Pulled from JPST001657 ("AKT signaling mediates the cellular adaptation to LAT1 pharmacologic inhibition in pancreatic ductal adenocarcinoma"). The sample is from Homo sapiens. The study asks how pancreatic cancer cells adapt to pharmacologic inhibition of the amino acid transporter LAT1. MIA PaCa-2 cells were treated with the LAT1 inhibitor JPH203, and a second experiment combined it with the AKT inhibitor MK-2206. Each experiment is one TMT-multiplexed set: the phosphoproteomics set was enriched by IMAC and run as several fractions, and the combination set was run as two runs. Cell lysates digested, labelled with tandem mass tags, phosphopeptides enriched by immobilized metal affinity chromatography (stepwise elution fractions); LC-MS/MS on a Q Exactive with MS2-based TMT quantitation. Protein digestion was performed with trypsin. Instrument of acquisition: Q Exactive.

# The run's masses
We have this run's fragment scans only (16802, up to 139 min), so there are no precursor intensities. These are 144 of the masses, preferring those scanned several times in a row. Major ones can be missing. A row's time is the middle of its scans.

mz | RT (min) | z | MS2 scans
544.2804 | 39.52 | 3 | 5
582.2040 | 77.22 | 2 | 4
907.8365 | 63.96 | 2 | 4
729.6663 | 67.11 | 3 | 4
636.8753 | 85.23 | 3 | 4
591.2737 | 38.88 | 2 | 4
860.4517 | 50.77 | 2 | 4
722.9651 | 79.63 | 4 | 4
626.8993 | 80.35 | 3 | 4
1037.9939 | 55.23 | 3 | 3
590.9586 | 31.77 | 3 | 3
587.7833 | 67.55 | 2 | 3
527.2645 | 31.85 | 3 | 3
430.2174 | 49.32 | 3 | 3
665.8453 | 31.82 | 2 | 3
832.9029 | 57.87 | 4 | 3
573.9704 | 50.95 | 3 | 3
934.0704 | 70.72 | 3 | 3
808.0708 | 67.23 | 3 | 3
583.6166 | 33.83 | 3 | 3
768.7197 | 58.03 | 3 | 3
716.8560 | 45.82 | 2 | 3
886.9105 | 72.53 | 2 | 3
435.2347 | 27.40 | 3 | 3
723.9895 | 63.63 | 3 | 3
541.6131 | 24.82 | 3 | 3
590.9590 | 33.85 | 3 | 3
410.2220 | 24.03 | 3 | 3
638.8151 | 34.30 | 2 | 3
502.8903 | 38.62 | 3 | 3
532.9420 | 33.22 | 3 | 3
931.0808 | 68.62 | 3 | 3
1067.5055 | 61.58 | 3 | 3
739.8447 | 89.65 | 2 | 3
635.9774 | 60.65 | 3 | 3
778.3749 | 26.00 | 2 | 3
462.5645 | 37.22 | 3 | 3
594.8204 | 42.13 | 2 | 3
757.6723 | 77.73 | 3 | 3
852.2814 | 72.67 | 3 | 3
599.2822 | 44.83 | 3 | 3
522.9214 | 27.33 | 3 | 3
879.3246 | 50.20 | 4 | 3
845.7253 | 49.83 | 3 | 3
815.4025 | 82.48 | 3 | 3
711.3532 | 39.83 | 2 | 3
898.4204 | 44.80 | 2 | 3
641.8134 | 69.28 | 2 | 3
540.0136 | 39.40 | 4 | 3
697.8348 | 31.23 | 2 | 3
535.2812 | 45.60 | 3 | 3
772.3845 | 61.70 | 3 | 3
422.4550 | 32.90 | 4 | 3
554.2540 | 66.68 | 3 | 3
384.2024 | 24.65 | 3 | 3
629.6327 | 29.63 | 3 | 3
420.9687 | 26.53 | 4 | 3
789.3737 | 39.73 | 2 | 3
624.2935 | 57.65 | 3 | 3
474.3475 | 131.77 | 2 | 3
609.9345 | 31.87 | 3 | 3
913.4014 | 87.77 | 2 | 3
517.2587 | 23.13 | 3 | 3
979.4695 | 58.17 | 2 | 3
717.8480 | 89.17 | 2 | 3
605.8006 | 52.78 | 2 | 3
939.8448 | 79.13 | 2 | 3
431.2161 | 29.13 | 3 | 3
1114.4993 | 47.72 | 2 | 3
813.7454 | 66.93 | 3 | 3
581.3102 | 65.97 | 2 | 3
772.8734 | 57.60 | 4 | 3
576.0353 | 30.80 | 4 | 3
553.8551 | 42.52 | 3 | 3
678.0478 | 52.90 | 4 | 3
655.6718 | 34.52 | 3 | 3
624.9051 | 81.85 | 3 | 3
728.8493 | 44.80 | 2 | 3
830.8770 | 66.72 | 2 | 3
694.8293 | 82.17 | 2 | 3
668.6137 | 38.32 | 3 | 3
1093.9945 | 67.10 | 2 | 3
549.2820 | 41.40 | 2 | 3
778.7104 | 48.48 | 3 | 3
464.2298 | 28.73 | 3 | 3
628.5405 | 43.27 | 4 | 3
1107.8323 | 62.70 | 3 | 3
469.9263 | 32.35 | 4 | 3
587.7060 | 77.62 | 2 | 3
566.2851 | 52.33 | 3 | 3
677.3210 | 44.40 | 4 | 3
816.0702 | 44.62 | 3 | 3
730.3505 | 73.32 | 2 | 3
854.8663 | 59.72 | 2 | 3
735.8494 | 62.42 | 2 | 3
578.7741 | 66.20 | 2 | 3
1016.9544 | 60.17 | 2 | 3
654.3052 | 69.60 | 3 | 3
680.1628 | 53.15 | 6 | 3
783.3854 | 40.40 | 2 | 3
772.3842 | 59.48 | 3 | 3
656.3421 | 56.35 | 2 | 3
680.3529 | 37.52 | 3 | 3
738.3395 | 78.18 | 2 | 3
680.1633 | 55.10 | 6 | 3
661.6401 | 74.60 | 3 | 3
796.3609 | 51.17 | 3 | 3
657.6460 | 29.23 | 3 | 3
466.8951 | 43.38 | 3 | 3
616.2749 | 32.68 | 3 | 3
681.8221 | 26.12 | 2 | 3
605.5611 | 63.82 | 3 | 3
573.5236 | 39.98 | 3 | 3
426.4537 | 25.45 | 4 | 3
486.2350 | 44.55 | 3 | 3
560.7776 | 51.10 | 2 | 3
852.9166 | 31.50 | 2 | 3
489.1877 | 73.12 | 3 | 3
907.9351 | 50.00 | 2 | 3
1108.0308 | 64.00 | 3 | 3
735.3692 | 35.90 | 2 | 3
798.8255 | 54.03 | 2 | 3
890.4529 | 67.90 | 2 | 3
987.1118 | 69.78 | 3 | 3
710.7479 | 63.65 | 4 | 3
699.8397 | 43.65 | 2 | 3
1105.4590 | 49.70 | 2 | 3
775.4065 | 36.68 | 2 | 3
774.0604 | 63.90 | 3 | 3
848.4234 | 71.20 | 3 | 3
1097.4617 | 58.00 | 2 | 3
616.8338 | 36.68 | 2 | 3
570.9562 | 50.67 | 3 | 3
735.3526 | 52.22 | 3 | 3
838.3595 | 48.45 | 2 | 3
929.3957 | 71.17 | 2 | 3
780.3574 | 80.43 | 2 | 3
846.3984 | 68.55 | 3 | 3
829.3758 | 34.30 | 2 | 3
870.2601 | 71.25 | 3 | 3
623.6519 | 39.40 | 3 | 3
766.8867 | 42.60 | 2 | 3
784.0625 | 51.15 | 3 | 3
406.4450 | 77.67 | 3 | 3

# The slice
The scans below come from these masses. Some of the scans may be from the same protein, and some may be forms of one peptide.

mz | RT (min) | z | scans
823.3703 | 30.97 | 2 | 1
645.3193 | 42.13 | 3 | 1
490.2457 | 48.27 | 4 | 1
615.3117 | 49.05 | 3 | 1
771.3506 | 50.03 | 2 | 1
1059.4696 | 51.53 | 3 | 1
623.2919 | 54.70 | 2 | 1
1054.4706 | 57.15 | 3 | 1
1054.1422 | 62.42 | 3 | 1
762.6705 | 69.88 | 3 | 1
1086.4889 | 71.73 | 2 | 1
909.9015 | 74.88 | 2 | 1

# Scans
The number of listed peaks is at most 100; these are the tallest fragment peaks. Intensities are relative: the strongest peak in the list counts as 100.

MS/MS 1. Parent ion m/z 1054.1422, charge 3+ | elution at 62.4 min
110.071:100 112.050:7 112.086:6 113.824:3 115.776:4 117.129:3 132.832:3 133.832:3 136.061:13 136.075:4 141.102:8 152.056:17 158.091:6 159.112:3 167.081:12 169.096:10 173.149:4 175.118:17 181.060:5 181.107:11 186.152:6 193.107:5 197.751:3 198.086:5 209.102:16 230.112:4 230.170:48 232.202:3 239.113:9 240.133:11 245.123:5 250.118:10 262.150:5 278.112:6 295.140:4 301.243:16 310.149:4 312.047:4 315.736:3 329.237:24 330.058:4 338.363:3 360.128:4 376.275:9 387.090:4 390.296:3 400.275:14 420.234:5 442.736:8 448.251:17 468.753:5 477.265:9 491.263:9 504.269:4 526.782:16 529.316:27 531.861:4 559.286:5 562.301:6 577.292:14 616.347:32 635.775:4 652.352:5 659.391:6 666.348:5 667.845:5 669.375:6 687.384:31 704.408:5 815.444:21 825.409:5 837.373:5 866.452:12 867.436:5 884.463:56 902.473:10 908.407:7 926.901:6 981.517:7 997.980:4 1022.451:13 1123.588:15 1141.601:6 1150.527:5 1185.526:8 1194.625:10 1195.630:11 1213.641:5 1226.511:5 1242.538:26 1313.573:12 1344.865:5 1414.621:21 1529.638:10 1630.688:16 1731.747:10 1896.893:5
Plausible peptides:
1. (tmt)-VAESAQS(ph)PAAAHTTDTAGYNAMEESVSR (confidence 99%)
From: Breast cancer type 1 susceptibility protein (BRCA1, P38398)
What each peak is:
110.071: imm. H
112.086: imm. R-NH3
136.075: imm. Y
141.102: internal PA-CO
158.091: y1-NH3+
169.096: internal PA
175.118: y1+
181.107: internal AH-CO
209.102: internal AH
230.112: internal TAG
230.170: tag ion
239.113: internal HT
240.133: internal PAA
245.123: y2-NH3+
250.118: internal YN-CO
262.150: y2+
278.112: internal YN
301.243: a1+
310.149: internal AHT
329.237: b1+
400.275: b2+
448.251: y4+
529.316: b3+
559.286: y5-H2O+
577.292: y5+
616.347: b4+
659.391: a5+
666.348: b12-H3PO4++
669.375: b5-H2O+
687.384: b5+
815.444: b6+
837.373: y7+
884.463: b7-H3PO4+
908.407: y8+
981.517: b8-H3PO4+
1022.451: y9+
1123.588: b10-H3PO4+
1150.527: b9+
1185.526: y10+
1194.625: b11-H3PO4+
1195.630: b11-H3PO4+ M+1
1242.538: y11+
1313.573: y12+
1414.621: y13+
1529.638: y14+
1630.688: y15+
1731.747: y16+

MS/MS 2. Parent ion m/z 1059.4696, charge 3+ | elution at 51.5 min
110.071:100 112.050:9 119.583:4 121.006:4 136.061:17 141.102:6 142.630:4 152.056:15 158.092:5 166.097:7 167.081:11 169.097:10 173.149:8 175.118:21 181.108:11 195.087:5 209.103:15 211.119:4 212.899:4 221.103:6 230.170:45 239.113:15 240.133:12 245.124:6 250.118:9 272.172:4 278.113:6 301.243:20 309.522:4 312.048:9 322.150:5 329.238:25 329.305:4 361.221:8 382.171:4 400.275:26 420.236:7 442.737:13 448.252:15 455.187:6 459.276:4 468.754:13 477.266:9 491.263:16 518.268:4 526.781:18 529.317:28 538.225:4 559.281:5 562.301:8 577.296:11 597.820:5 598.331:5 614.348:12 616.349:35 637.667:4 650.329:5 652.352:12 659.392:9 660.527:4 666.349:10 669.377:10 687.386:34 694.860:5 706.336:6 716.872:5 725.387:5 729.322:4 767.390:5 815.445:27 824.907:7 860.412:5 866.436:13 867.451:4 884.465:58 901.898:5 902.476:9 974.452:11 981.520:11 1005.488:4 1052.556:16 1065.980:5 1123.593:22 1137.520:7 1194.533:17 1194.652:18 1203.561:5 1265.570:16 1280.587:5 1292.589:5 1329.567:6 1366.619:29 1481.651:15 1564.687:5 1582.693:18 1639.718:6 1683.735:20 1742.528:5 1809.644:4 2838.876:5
Compared with scan 1, this peptide measures about 15.98 Da heavier. Shared peaks include scan 1's b2+, b3+, b4+, b5+, b6+, y1+, y4+ and y5+. Moved by the same mass: that scan's y12+ to 1329.567.
Plausible peptides:
1. (tmt)-VAESAQS(ph)PAAAHTTDTAGYNAM(ox)EESVSR (confidence 99%)
From: Breast cancer type 1 susceptibility protein (BRCA1, P38398)
What each peak is:
110.071: imm. H
141.102: internal PA-CO
158.092: y1-NH3+
169.097: internal PA
175.118: y1+
181.108: internal AH-CO
209.103: internal AH
211.119: internal HT-CO
221.103: internal HT-H2O
230.170: tag ion
239.113: internal HT
240.133: internal PAA
245.124: y2-NH3+
250.118: internal YN-CO
278.113: internal YN
301.243: a1+
329.238: b1+
361.221: y3+
400.275: b2+
448.252: y4+
455.187: internal HTTD
529.317: b3+
559.281: y5-H2O+
577.296: y5+
616.349: b4+
659.392: a5+
666.349: b12-H3PO4++
669.377: b5-H2O+
687.386: b5+
706.336: y6+
716.872: b13-H3PO4++
767.390: b14-H3PO4++
815.445: b6+
824.907: b15-H3PO4++
860.412: y8-CH4SO+
884.465: b7-H3PO4+
974.452: y9-CH4SO+
981.520: b8-H3PO4+
1052.556: b9-H3PO4+
1123.593: b10-H3PO4+
1137.520: y10-CH4SO+
1194.533: y11-CH4SO+
1203.561: b10-H2O+
1265.570: y12-CH4SO+
1329.567: y12+
1366.619: y13-CH4SO+
1481.651: y14-CH4SO+
1582.693: y15-CH4SO+
1683.735: y16-CH4SO+

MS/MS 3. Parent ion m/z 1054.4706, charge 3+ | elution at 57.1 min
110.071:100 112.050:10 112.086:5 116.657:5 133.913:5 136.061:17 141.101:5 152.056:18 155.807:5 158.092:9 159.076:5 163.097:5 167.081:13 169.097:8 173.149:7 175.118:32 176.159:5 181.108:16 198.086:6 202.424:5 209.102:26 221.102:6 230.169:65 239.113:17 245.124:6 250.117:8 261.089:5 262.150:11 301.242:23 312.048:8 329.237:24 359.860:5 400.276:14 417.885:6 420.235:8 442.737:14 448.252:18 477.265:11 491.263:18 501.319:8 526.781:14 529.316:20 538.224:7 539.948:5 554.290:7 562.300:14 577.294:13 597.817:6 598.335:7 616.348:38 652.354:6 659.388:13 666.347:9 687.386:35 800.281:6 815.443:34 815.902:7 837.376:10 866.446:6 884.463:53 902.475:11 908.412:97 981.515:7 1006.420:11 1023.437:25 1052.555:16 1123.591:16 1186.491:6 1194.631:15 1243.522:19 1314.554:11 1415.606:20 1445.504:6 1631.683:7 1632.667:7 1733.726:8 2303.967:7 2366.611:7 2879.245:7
Compared with scan 1, this peptide measures about 0.99 Da heavier. The peaks in common include that scan's b5+, b6+, y1+, y2+, y4+, y5+, y7+ and y8+. Moved by the same mass: scan 1's y9+ to 1023.437, y10+ to 1186.491, y11+ to 1243.522, y12+ to 1314.554, y13+ to 1415.606.
Plausible peptides:
1. (tmt)-VAESAQSPAAAHT(ph)TDTAGYN(deam)AMEESVSR (confidence 70%)
2. (tmt)-VAESAQS(ph)PAAAHTTDTAGYNAMEESVSR picked at isotope +1 (confidence 20%)
From: Breast cancer type 1 susceptibility protein (BRCA1, P38398)
What each peak is, taking the likeliest candidate:
110.071: imm. H
112.086: imm. R-NH3
141.101: internal PA-CO
158.092: y1-NH3+
159.076: internal SA
169.097: internal PA
175.118: y1+
181.108: internal AH-CO
209.102: internal AH
230.169: tag ion
245.124: y2-NH3+
261.089: internal ME
262.150: y2+
301.242: a1+
329.237: b1+
400.276: b2+
448.252: y4+
501.319: a3+
529.316: b3+
577.294: y5+
598.335: b4-H2O+
616.348: b4+
659.388: a5+
666.347: b12-H2O++
687.386: b5+
815.443: b6+
837.376: y7+
884.463: b7-H2O+
902.475: b7+
908.412: y8+
981.515: b8-H2O+
1006.420: y9-NH3+
1023.437: y9+
1052.555: b9-H2O+
1123.591: b10-H2O+
1186.491: y10+
1194.631: b11-H2O+
1243.522: y11+
1314.554: y12+
1415.606: y13+
1631.683: y15+

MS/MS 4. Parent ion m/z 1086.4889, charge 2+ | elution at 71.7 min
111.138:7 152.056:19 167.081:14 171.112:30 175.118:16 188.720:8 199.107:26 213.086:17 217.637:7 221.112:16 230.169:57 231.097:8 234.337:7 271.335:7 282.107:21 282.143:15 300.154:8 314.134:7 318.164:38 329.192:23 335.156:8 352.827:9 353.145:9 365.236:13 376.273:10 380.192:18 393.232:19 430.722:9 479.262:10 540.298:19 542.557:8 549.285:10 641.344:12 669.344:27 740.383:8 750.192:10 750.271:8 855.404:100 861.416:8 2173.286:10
Plausible peptides:
1. (tmt)-YFEADPPGQVAAS(ph)PDPTT (confidence 90%)
From: 5-hydroxymethyl-dUMP N-hydrolase (DNPH1, O43598)
What each peak is:
221.112: y2+
230.169: tag ion
300.154: y3-H2O+
314.134: internal DPT
318.164: y3+
365.236: a1+
380.192: internal PPGQ
393.232: b1+
479.262: internal PPGQV
540.298: b2+
641.344: a3+
669.344: b3+
740.383: b4+
750.271: y7-H2O+
855.404: b5+

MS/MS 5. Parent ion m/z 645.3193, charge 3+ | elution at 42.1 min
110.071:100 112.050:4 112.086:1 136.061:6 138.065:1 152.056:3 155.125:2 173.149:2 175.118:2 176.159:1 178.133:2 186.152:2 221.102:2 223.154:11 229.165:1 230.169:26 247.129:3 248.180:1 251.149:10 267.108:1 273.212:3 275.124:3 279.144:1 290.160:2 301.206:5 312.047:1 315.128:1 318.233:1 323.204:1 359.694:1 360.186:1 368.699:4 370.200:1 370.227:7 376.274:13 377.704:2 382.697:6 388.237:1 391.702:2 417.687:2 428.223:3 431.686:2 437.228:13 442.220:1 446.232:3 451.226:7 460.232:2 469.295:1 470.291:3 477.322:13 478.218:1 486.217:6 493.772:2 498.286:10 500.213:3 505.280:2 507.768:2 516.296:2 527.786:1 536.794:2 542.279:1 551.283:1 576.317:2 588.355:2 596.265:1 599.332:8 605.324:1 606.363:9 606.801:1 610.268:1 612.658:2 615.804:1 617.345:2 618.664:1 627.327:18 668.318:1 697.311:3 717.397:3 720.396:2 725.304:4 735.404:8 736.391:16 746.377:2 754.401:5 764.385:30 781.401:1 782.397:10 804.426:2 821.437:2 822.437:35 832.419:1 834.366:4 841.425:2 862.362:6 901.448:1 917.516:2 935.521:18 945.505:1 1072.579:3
Plausible peptides:
1. (tmt)-AS(ph)QEHHLSEETK(tmt) (confidence 99%)
From: Breast cancer type 1 susceptibility protein (BRCA1, P38398)
What each peak is:
110.071: imm. H
223.154: internal HL-CO
230.169: tag ion
247.129: internal HH-CO
251.149: internal HL
267.108: internal EH
273.212: a1+
275.124: internal HH
301.206: b1+
359.694: y4-NH3++
370.227: b2-H3PO4+
376.274: y1+
382.697: b5-H3PO4++
431.686: b5++
451.226: b6-H3PO4++
477.322: y2+
498.286: b3-H3PO4+
500.213: b6++
507.768: b7-H3PO4++
527.786: y7-H2O++
536.794: y7++
551.283: b8-H3PO4++
588.355: y3-H2O+
596.265: b3+
605.324: y8++
606.363: y3+
612.658: parent-H3PO4+++
615.804: b9-H3PO4++
627.327: b4-H3PO4+
697.311: a4+
717.397: y4-H2O+
725.304: b4+
735.404: y4+
764.385: b5-H3PO4+
804.426: y5-H2O+
822.437: y5+
834.366: a5+
862.362: b5+
901.448: b6-H3PO4+
917.516: y6-H2O+
935.521: y6+
1072.579: y7+

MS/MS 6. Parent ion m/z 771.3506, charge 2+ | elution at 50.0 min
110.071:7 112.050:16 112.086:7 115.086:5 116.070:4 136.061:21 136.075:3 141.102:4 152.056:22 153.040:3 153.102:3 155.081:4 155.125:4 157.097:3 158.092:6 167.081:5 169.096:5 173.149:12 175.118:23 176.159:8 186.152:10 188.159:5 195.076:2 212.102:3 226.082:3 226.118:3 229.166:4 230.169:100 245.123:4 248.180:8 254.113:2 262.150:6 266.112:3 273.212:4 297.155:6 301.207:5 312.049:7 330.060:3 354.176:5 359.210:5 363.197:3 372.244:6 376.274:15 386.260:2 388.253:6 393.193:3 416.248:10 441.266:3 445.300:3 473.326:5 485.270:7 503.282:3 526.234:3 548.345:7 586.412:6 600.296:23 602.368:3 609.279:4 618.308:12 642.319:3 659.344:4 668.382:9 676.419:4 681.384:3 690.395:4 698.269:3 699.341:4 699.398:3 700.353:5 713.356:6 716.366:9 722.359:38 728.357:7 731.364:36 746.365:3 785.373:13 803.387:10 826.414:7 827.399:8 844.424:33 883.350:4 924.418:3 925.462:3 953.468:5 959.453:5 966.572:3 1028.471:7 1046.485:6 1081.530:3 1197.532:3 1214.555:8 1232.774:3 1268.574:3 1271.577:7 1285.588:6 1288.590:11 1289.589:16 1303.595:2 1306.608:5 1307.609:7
Plausible peptides:
1. (tmt)-WS(ph)DQGPAQTSR (confidence 99%)
From: 182 kDa tankyrase-1-binding protein (TNKS1BP1, Q9C0C2)
What each peak is:
112.086: imm. R-NH3
158.092: y1-NH3+
175.118: y1+
226.118: internal GPA
230.169: tag ion
245.123: y2-NH3+
262.150: y2+
297.155: internal PAQ
354.176: internal QGPA
363.197: y3+
388.253: a1+
416.248: b1+
485.270: b2-H3PO4+
600.296: b3-H3PO4+
642.319: y6-NH3+
659.344: y6+
698.269: b3+
699.341: y7-NH3+
716.366: y7+
722.359: parent-H3PO4++
728.357: b4-H3PO4+
785.373: b5-H3PO4+
826.414: y8-H2O+
827.399: y8-NH3+
844.424: y8+
883.350: b5+
953.468: b7-H3PO4+
959.453: y9+
1028.471: y10-H3PO4+
1081.530: b8-H3PO4+

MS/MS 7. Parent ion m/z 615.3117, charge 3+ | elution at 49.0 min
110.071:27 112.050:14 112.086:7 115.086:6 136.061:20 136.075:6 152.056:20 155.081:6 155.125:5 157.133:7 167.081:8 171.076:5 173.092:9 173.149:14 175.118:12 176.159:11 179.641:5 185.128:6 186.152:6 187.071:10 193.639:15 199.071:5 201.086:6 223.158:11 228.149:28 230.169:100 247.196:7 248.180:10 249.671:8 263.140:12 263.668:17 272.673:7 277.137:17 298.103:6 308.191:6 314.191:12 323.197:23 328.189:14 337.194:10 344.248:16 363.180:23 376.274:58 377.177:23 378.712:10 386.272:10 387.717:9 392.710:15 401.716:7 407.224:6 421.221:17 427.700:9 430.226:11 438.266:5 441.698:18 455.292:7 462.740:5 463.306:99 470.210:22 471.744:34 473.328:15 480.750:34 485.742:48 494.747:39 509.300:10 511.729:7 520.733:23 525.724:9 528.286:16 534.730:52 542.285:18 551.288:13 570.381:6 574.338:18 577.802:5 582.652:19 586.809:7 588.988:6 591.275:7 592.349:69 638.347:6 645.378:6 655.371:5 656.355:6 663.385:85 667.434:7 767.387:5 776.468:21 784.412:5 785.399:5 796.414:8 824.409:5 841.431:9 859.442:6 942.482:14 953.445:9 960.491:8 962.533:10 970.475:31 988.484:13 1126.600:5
Plausible peptides:
1. (tmt)-RS(ph)AEEGELAESK(tmt) (confidence 99%)
From: 182 kDa tankyrase-1-binding protein (TNKS1BP1, Q9C0C2)
What each peak is:
112.086: imm. R-NH3
157.133: internal LA-CO
173.092: internal AE-CO
185.128: internal LA
187.071: internal EG
193.639: b1++
201.086: internal AE
228.149: b2-H3PO4++
230.169: tag ion
263.668: b3-H3PO4++
277.137: b2++
328.189: b4-H3PO4++
376.274: y1+
377.177: b4++
386.272: b1+
392.710: b5-H3PO4++
421.221: b6-H3PO4++
441.698: b5++
455.292: b2-H3PO4+
463.306: y2+
470.210: b6++
485.742: b7-H3PO4++
525.724: b7-H2O++
534.730: b7++
542.285: b8-H3PO4++
574.338: y3-H2O+
577.802: b9-H3PO4++
582.652: parent-H3PO4+++
591.275: b8++
592.349: y3+
645.378: y4-H2O+
655.371: b4-H3PO4+
663.385: y4+
776.468: y5+
784.412: b5-H3PO4+
841.431: b6-H3PO4+
962.533: y7+
970.475: b7-H3PO4+

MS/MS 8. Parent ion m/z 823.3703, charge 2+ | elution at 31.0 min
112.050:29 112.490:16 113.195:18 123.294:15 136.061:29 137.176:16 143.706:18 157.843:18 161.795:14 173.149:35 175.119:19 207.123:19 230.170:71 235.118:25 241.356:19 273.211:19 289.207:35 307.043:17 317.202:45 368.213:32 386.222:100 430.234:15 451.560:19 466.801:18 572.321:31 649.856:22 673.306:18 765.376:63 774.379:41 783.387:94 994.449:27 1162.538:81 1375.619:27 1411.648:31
Plausible peptides:
1. (tmt)-SS(ph)PAPHSGPC(cam)PSR (confidence 90%)
From: Proline-rich protein 5 (PRR5, P85299)
What each peak is:
175.119: y1+
230.170: tag ion
289.207: a1+
317.202: b1+
386.222: b2-H3PO4+
673.306: y6+
774.379: parent-H3PO4++
994.449: y9+
1162.538: y11+

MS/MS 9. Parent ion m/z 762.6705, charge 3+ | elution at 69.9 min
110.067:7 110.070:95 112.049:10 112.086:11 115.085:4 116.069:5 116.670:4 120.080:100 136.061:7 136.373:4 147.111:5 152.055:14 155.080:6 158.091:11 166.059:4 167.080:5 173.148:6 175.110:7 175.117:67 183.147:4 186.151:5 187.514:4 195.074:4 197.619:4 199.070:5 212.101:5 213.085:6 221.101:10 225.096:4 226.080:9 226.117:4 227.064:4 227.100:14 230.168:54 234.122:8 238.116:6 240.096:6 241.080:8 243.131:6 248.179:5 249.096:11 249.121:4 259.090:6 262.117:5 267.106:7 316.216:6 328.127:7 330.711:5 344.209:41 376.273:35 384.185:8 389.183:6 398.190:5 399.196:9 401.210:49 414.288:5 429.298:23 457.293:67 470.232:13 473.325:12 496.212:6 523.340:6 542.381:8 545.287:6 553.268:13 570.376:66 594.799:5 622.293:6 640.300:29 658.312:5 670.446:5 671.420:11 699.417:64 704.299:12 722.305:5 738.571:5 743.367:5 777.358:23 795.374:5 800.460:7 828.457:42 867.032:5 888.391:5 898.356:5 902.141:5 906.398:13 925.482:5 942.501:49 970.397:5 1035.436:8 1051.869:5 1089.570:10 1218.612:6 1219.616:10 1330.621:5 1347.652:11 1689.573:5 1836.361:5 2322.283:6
Plausible peptides:
1. (tmt)-NLLEENFEEHSM(ox)S(ph)PER (confidence 85%)
2. (tmt)-NLLEENFEEHS(ph)M(ox)SPER (confidence 15%)
The peaks do not settle the modification site.
From: Breast cancer type 1 susceptibility protein (BRCA1, P38398)
What each peak is, taking the likeliest candidate:
110.070: imm. H
112.086: imm. R-NH3
120.080: imm. F
158.091: y1-NH3+
175.117: y1+
225.096: internal HS
227.100: internal PE
230.168: tag ion
234.122: internal NF-CO
241.080: internal EE-H2O
243.131: internal LE
249.096: internal EH-H2O
259.090: internal EE
262.117: internal NF
267.106: internal EH
316.216: a1+
344.209: b1+
384.185: y3-NH3+
401.210: y3+
429.298: a2+
457.293: b2+
470.232: y4-H3PO4+
542.381: a3+
570.376: b3+
671.420: a4+
699.417: b4+
704.299: y6-H3PO4+
800.460: a5+
828.457: b5+
925.482: b6-NH3+
942.501: b6+
970.397: y8-H3PO4+
1089.570: b7+
1218.612: b8+
1330.621: b9-NH3+
1347.652: b9+

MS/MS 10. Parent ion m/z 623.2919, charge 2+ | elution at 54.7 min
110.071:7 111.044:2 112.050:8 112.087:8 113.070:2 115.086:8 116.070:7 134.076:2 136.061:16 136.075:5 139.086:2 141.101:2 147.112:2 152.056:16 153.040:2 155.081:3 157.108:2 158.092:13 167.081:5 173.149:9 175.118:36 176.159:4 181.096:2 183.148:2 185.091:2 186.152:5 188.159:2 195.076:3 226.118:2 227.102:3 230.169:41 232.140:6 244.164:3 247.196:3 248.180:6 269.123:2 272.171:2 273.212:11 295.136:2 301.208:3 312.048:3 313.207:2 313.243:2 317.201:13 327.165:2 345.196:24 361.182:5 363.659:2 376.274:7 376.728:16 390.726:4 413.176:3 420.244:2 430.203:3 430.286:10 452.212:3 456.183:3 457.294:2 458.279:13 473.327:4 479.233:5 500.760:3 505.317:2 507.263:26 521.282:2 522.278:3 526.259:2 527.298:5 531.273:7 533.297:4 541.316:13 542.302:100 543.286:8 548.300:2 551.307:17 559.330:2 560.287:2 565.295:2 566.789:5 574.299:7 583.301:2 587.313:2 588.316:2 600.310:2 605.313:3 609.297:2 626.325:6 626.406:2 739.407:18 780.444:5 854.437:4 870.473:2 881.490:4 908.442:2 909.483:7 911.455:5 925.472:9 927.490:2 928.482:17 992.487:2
Plausible peptides:
1. (tmt)-DLM(ox)LS(ph)GER (confidence 99%)
From: Breast cancer type 1 susceptibility protein (BRCA1, P38398)
What each peak is:
112.087: imm. R-NH3
157.108: y1-H2O+
158.092: y1-NH3+
175.118: y1+
230.169: tag ion
317.201: a1+
345.196: b1+
361.182: y3+
430.203: y4-H3PO4+
430.286: a2+
458.279: b2+
541.316: b3-CH4SO+
543.286: y5-H3PO4+
574.299: parent-H3PO4++
605.313: b3+

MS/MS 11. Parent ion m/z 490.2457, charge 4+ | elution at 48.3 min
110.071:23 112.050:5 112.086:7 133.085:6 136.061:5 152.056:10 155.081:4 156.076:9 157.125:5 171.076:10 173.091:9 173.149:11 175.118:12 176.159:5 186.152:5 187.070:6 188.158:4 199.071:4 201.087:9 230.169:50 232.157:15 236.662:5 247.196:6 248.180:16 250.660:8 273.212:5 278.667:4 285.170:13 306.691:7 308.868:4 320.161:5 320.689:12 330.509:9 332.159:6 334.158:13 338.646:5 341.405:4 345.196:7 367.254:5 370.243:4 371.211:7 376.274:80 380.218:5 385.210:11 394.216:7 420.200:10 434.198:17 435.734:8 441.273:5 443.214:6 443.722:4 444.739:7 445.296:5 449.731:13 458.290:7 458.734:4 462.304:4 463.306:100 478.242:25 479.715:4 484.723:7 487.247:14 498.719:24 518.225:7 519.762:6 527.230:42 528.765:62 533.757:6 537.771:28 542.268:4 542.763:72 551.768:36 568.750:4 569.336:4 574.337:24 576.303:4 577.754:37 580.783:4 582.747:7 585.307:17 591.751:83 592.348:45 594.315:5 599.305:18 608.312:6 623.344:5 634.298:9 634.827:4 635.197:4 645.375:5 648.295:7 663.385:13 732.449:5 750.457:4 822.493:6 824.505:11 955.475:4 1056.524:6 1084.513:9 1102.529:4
Against scan 7, this peptide measures about 114.04 Da heavier. The peaks in common include scan 7's y1+, y2+, y3+ and y4+. Shifted by that mass, divided by the ion's charge: that scan's b1++ to 250.660 (b2++ here), b2++ to 334.158 (b3++ here), b4++ to 434.198 (b5++ here), b5++ to 498.719 (b6++ here), b6++ to 527.230 (b7++ here).
Plausible peptides:
1. (tmt)-NRS(ph)AEEGELAESK(tmt) (confidence 99%)
From: 182 kDa tankyrase-1-binding protein (TNKS1BP1, Q9C0C2)
What each peak is:
112.086: imm. R-NH3
173.091: internal AE-CO
187.070: internal EG
201.087: internal AE
230.169: tag ion
232.157: y2++
250.660: b2++
285.170: b3-H3PO4++
320.689: b4-H3PO4++
334.158: b3++
376.274: y1+
385.210: b5-H3PO4++
434.198: b5++
443.214: internal ELAE
445.296: y2-H2O+
449.731: b6-H3PO4++
463.306: y2+
478.242: b7-H3PO4++
498.719: b6++
518.225: b7-H2O++
527.230: b7++
542.763: b8-H3PO4++
569.336: b3-H3PO4+
574.337: y3-H2O+
582.747: b8-H2O++
591.751: b8++
592.348: y3+
599.305: b9-H3PO4++
634.827: b10-H3PO4++
645.375: y4-H2O+
648.295: b9++
663.385: y4+
955.475: b7-H3PO4+
1084.513: b8-H3PO4+

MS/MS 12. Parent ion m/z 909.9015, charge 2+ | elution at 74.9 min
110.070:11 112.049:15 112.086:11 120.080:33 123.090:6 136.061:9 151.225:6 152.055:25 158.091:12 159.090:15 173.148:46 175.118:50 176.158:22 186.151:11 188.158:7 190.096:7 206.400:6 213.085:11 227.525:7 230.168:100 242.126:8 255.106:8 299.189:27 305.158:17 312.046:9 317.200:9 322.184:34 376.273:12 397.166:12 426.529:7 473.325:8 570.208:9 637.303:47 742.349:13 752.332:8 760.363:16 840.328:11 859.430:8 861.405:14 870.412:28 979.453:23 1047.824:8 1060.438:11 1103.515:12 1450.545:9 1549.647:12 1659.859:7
Plausible peptides:
1. (tmt)-S(ph)QEADVQDWEFR (confidence 99%)
From: 182 kDa tankyrase-1-binding protein (TNKS1BP1, Q9C0C2)
What each peak is:
112.086: imm. R-NH3
120.080: imm. F
158.091: y1-NH3+
159.090: imm. W
175.118: y1+
230.168: tag ion
305.158: y2-NH3+
322.184: y2+
397.166: b1+
637.303: y4+
742.349: b5-H3PO4+
752.332: y5+
840.328: b5+
979.453: y7+

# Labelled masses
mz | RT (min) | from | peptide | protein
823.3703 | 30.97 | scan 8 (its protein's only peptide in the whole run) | (tmt)-SS(ph)PAPHSGPC(cam)PSR | PRR5 (rests on one peptide)
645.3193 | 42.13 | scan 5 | (tmt)-AS(ph)QEHHLSEETK(tmt) | BRCA1
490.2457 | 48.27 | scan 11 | (tmt)-NRS(ph)AEEGELAESK(tmt) | TNKS1BP1
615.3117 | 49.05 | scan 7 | (tmt)-RS(ph)AEEGELAESK(tmt) | TNKS1BP1
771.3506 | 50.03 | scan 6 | (tmt)-WS(ph)DQGPAQTSR | TNKS1BP1
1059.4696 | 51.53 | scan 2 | (tmt)-VAESAQS(ph)PAAAHTTDTAGYNAM(ox)EESVSR | BRCA1
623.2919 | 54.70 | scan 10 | (tmt)-DLM(ox)LS(ph)GER | BRCA1
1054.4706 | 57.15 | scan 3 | (tmt)-VAESAQSPAAAHT(ph)TDTAGYN(deam)AMEESVSR (modification uncertain) | BRCA1
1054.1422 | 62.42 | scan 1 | (tmt)-VAESAQS(ph)PAAAHTTDTAGYNAMEESVSR | BRCA1
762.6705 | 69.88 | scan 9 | (tmt)-NLLEENFEEHSM(ox)S(ph)PER (site uncertain) | BRCA1
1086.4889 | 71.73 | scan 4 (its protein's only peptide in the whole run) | (tmt)-YFEADPPGQVAAS(ph)PDPTT | DNPH1 (rests on one peptide)
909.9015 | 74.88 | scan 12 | (tmt)-S(ph)QEADVQDWEFR | TNKS1BP1

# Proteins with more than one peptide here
- Scans 1, 2, 3, 5, 9 and 10: 4 peptides of Breast cancer type 1 susceptibility protein (BRCA1, P38398). These scans cover residues 749-756, 997-1012, 1279-1290 and 1607-1634 of its 1863 residues.
- Scans 6, 7, 11 and 12: 4 peptides of 182 kDa tankyrase-1-binding protein (TNKS1BP1, Q9C0C2). These scans cover residues 836-847, 1532-1542 and 1664-1676 of its 1729 residues.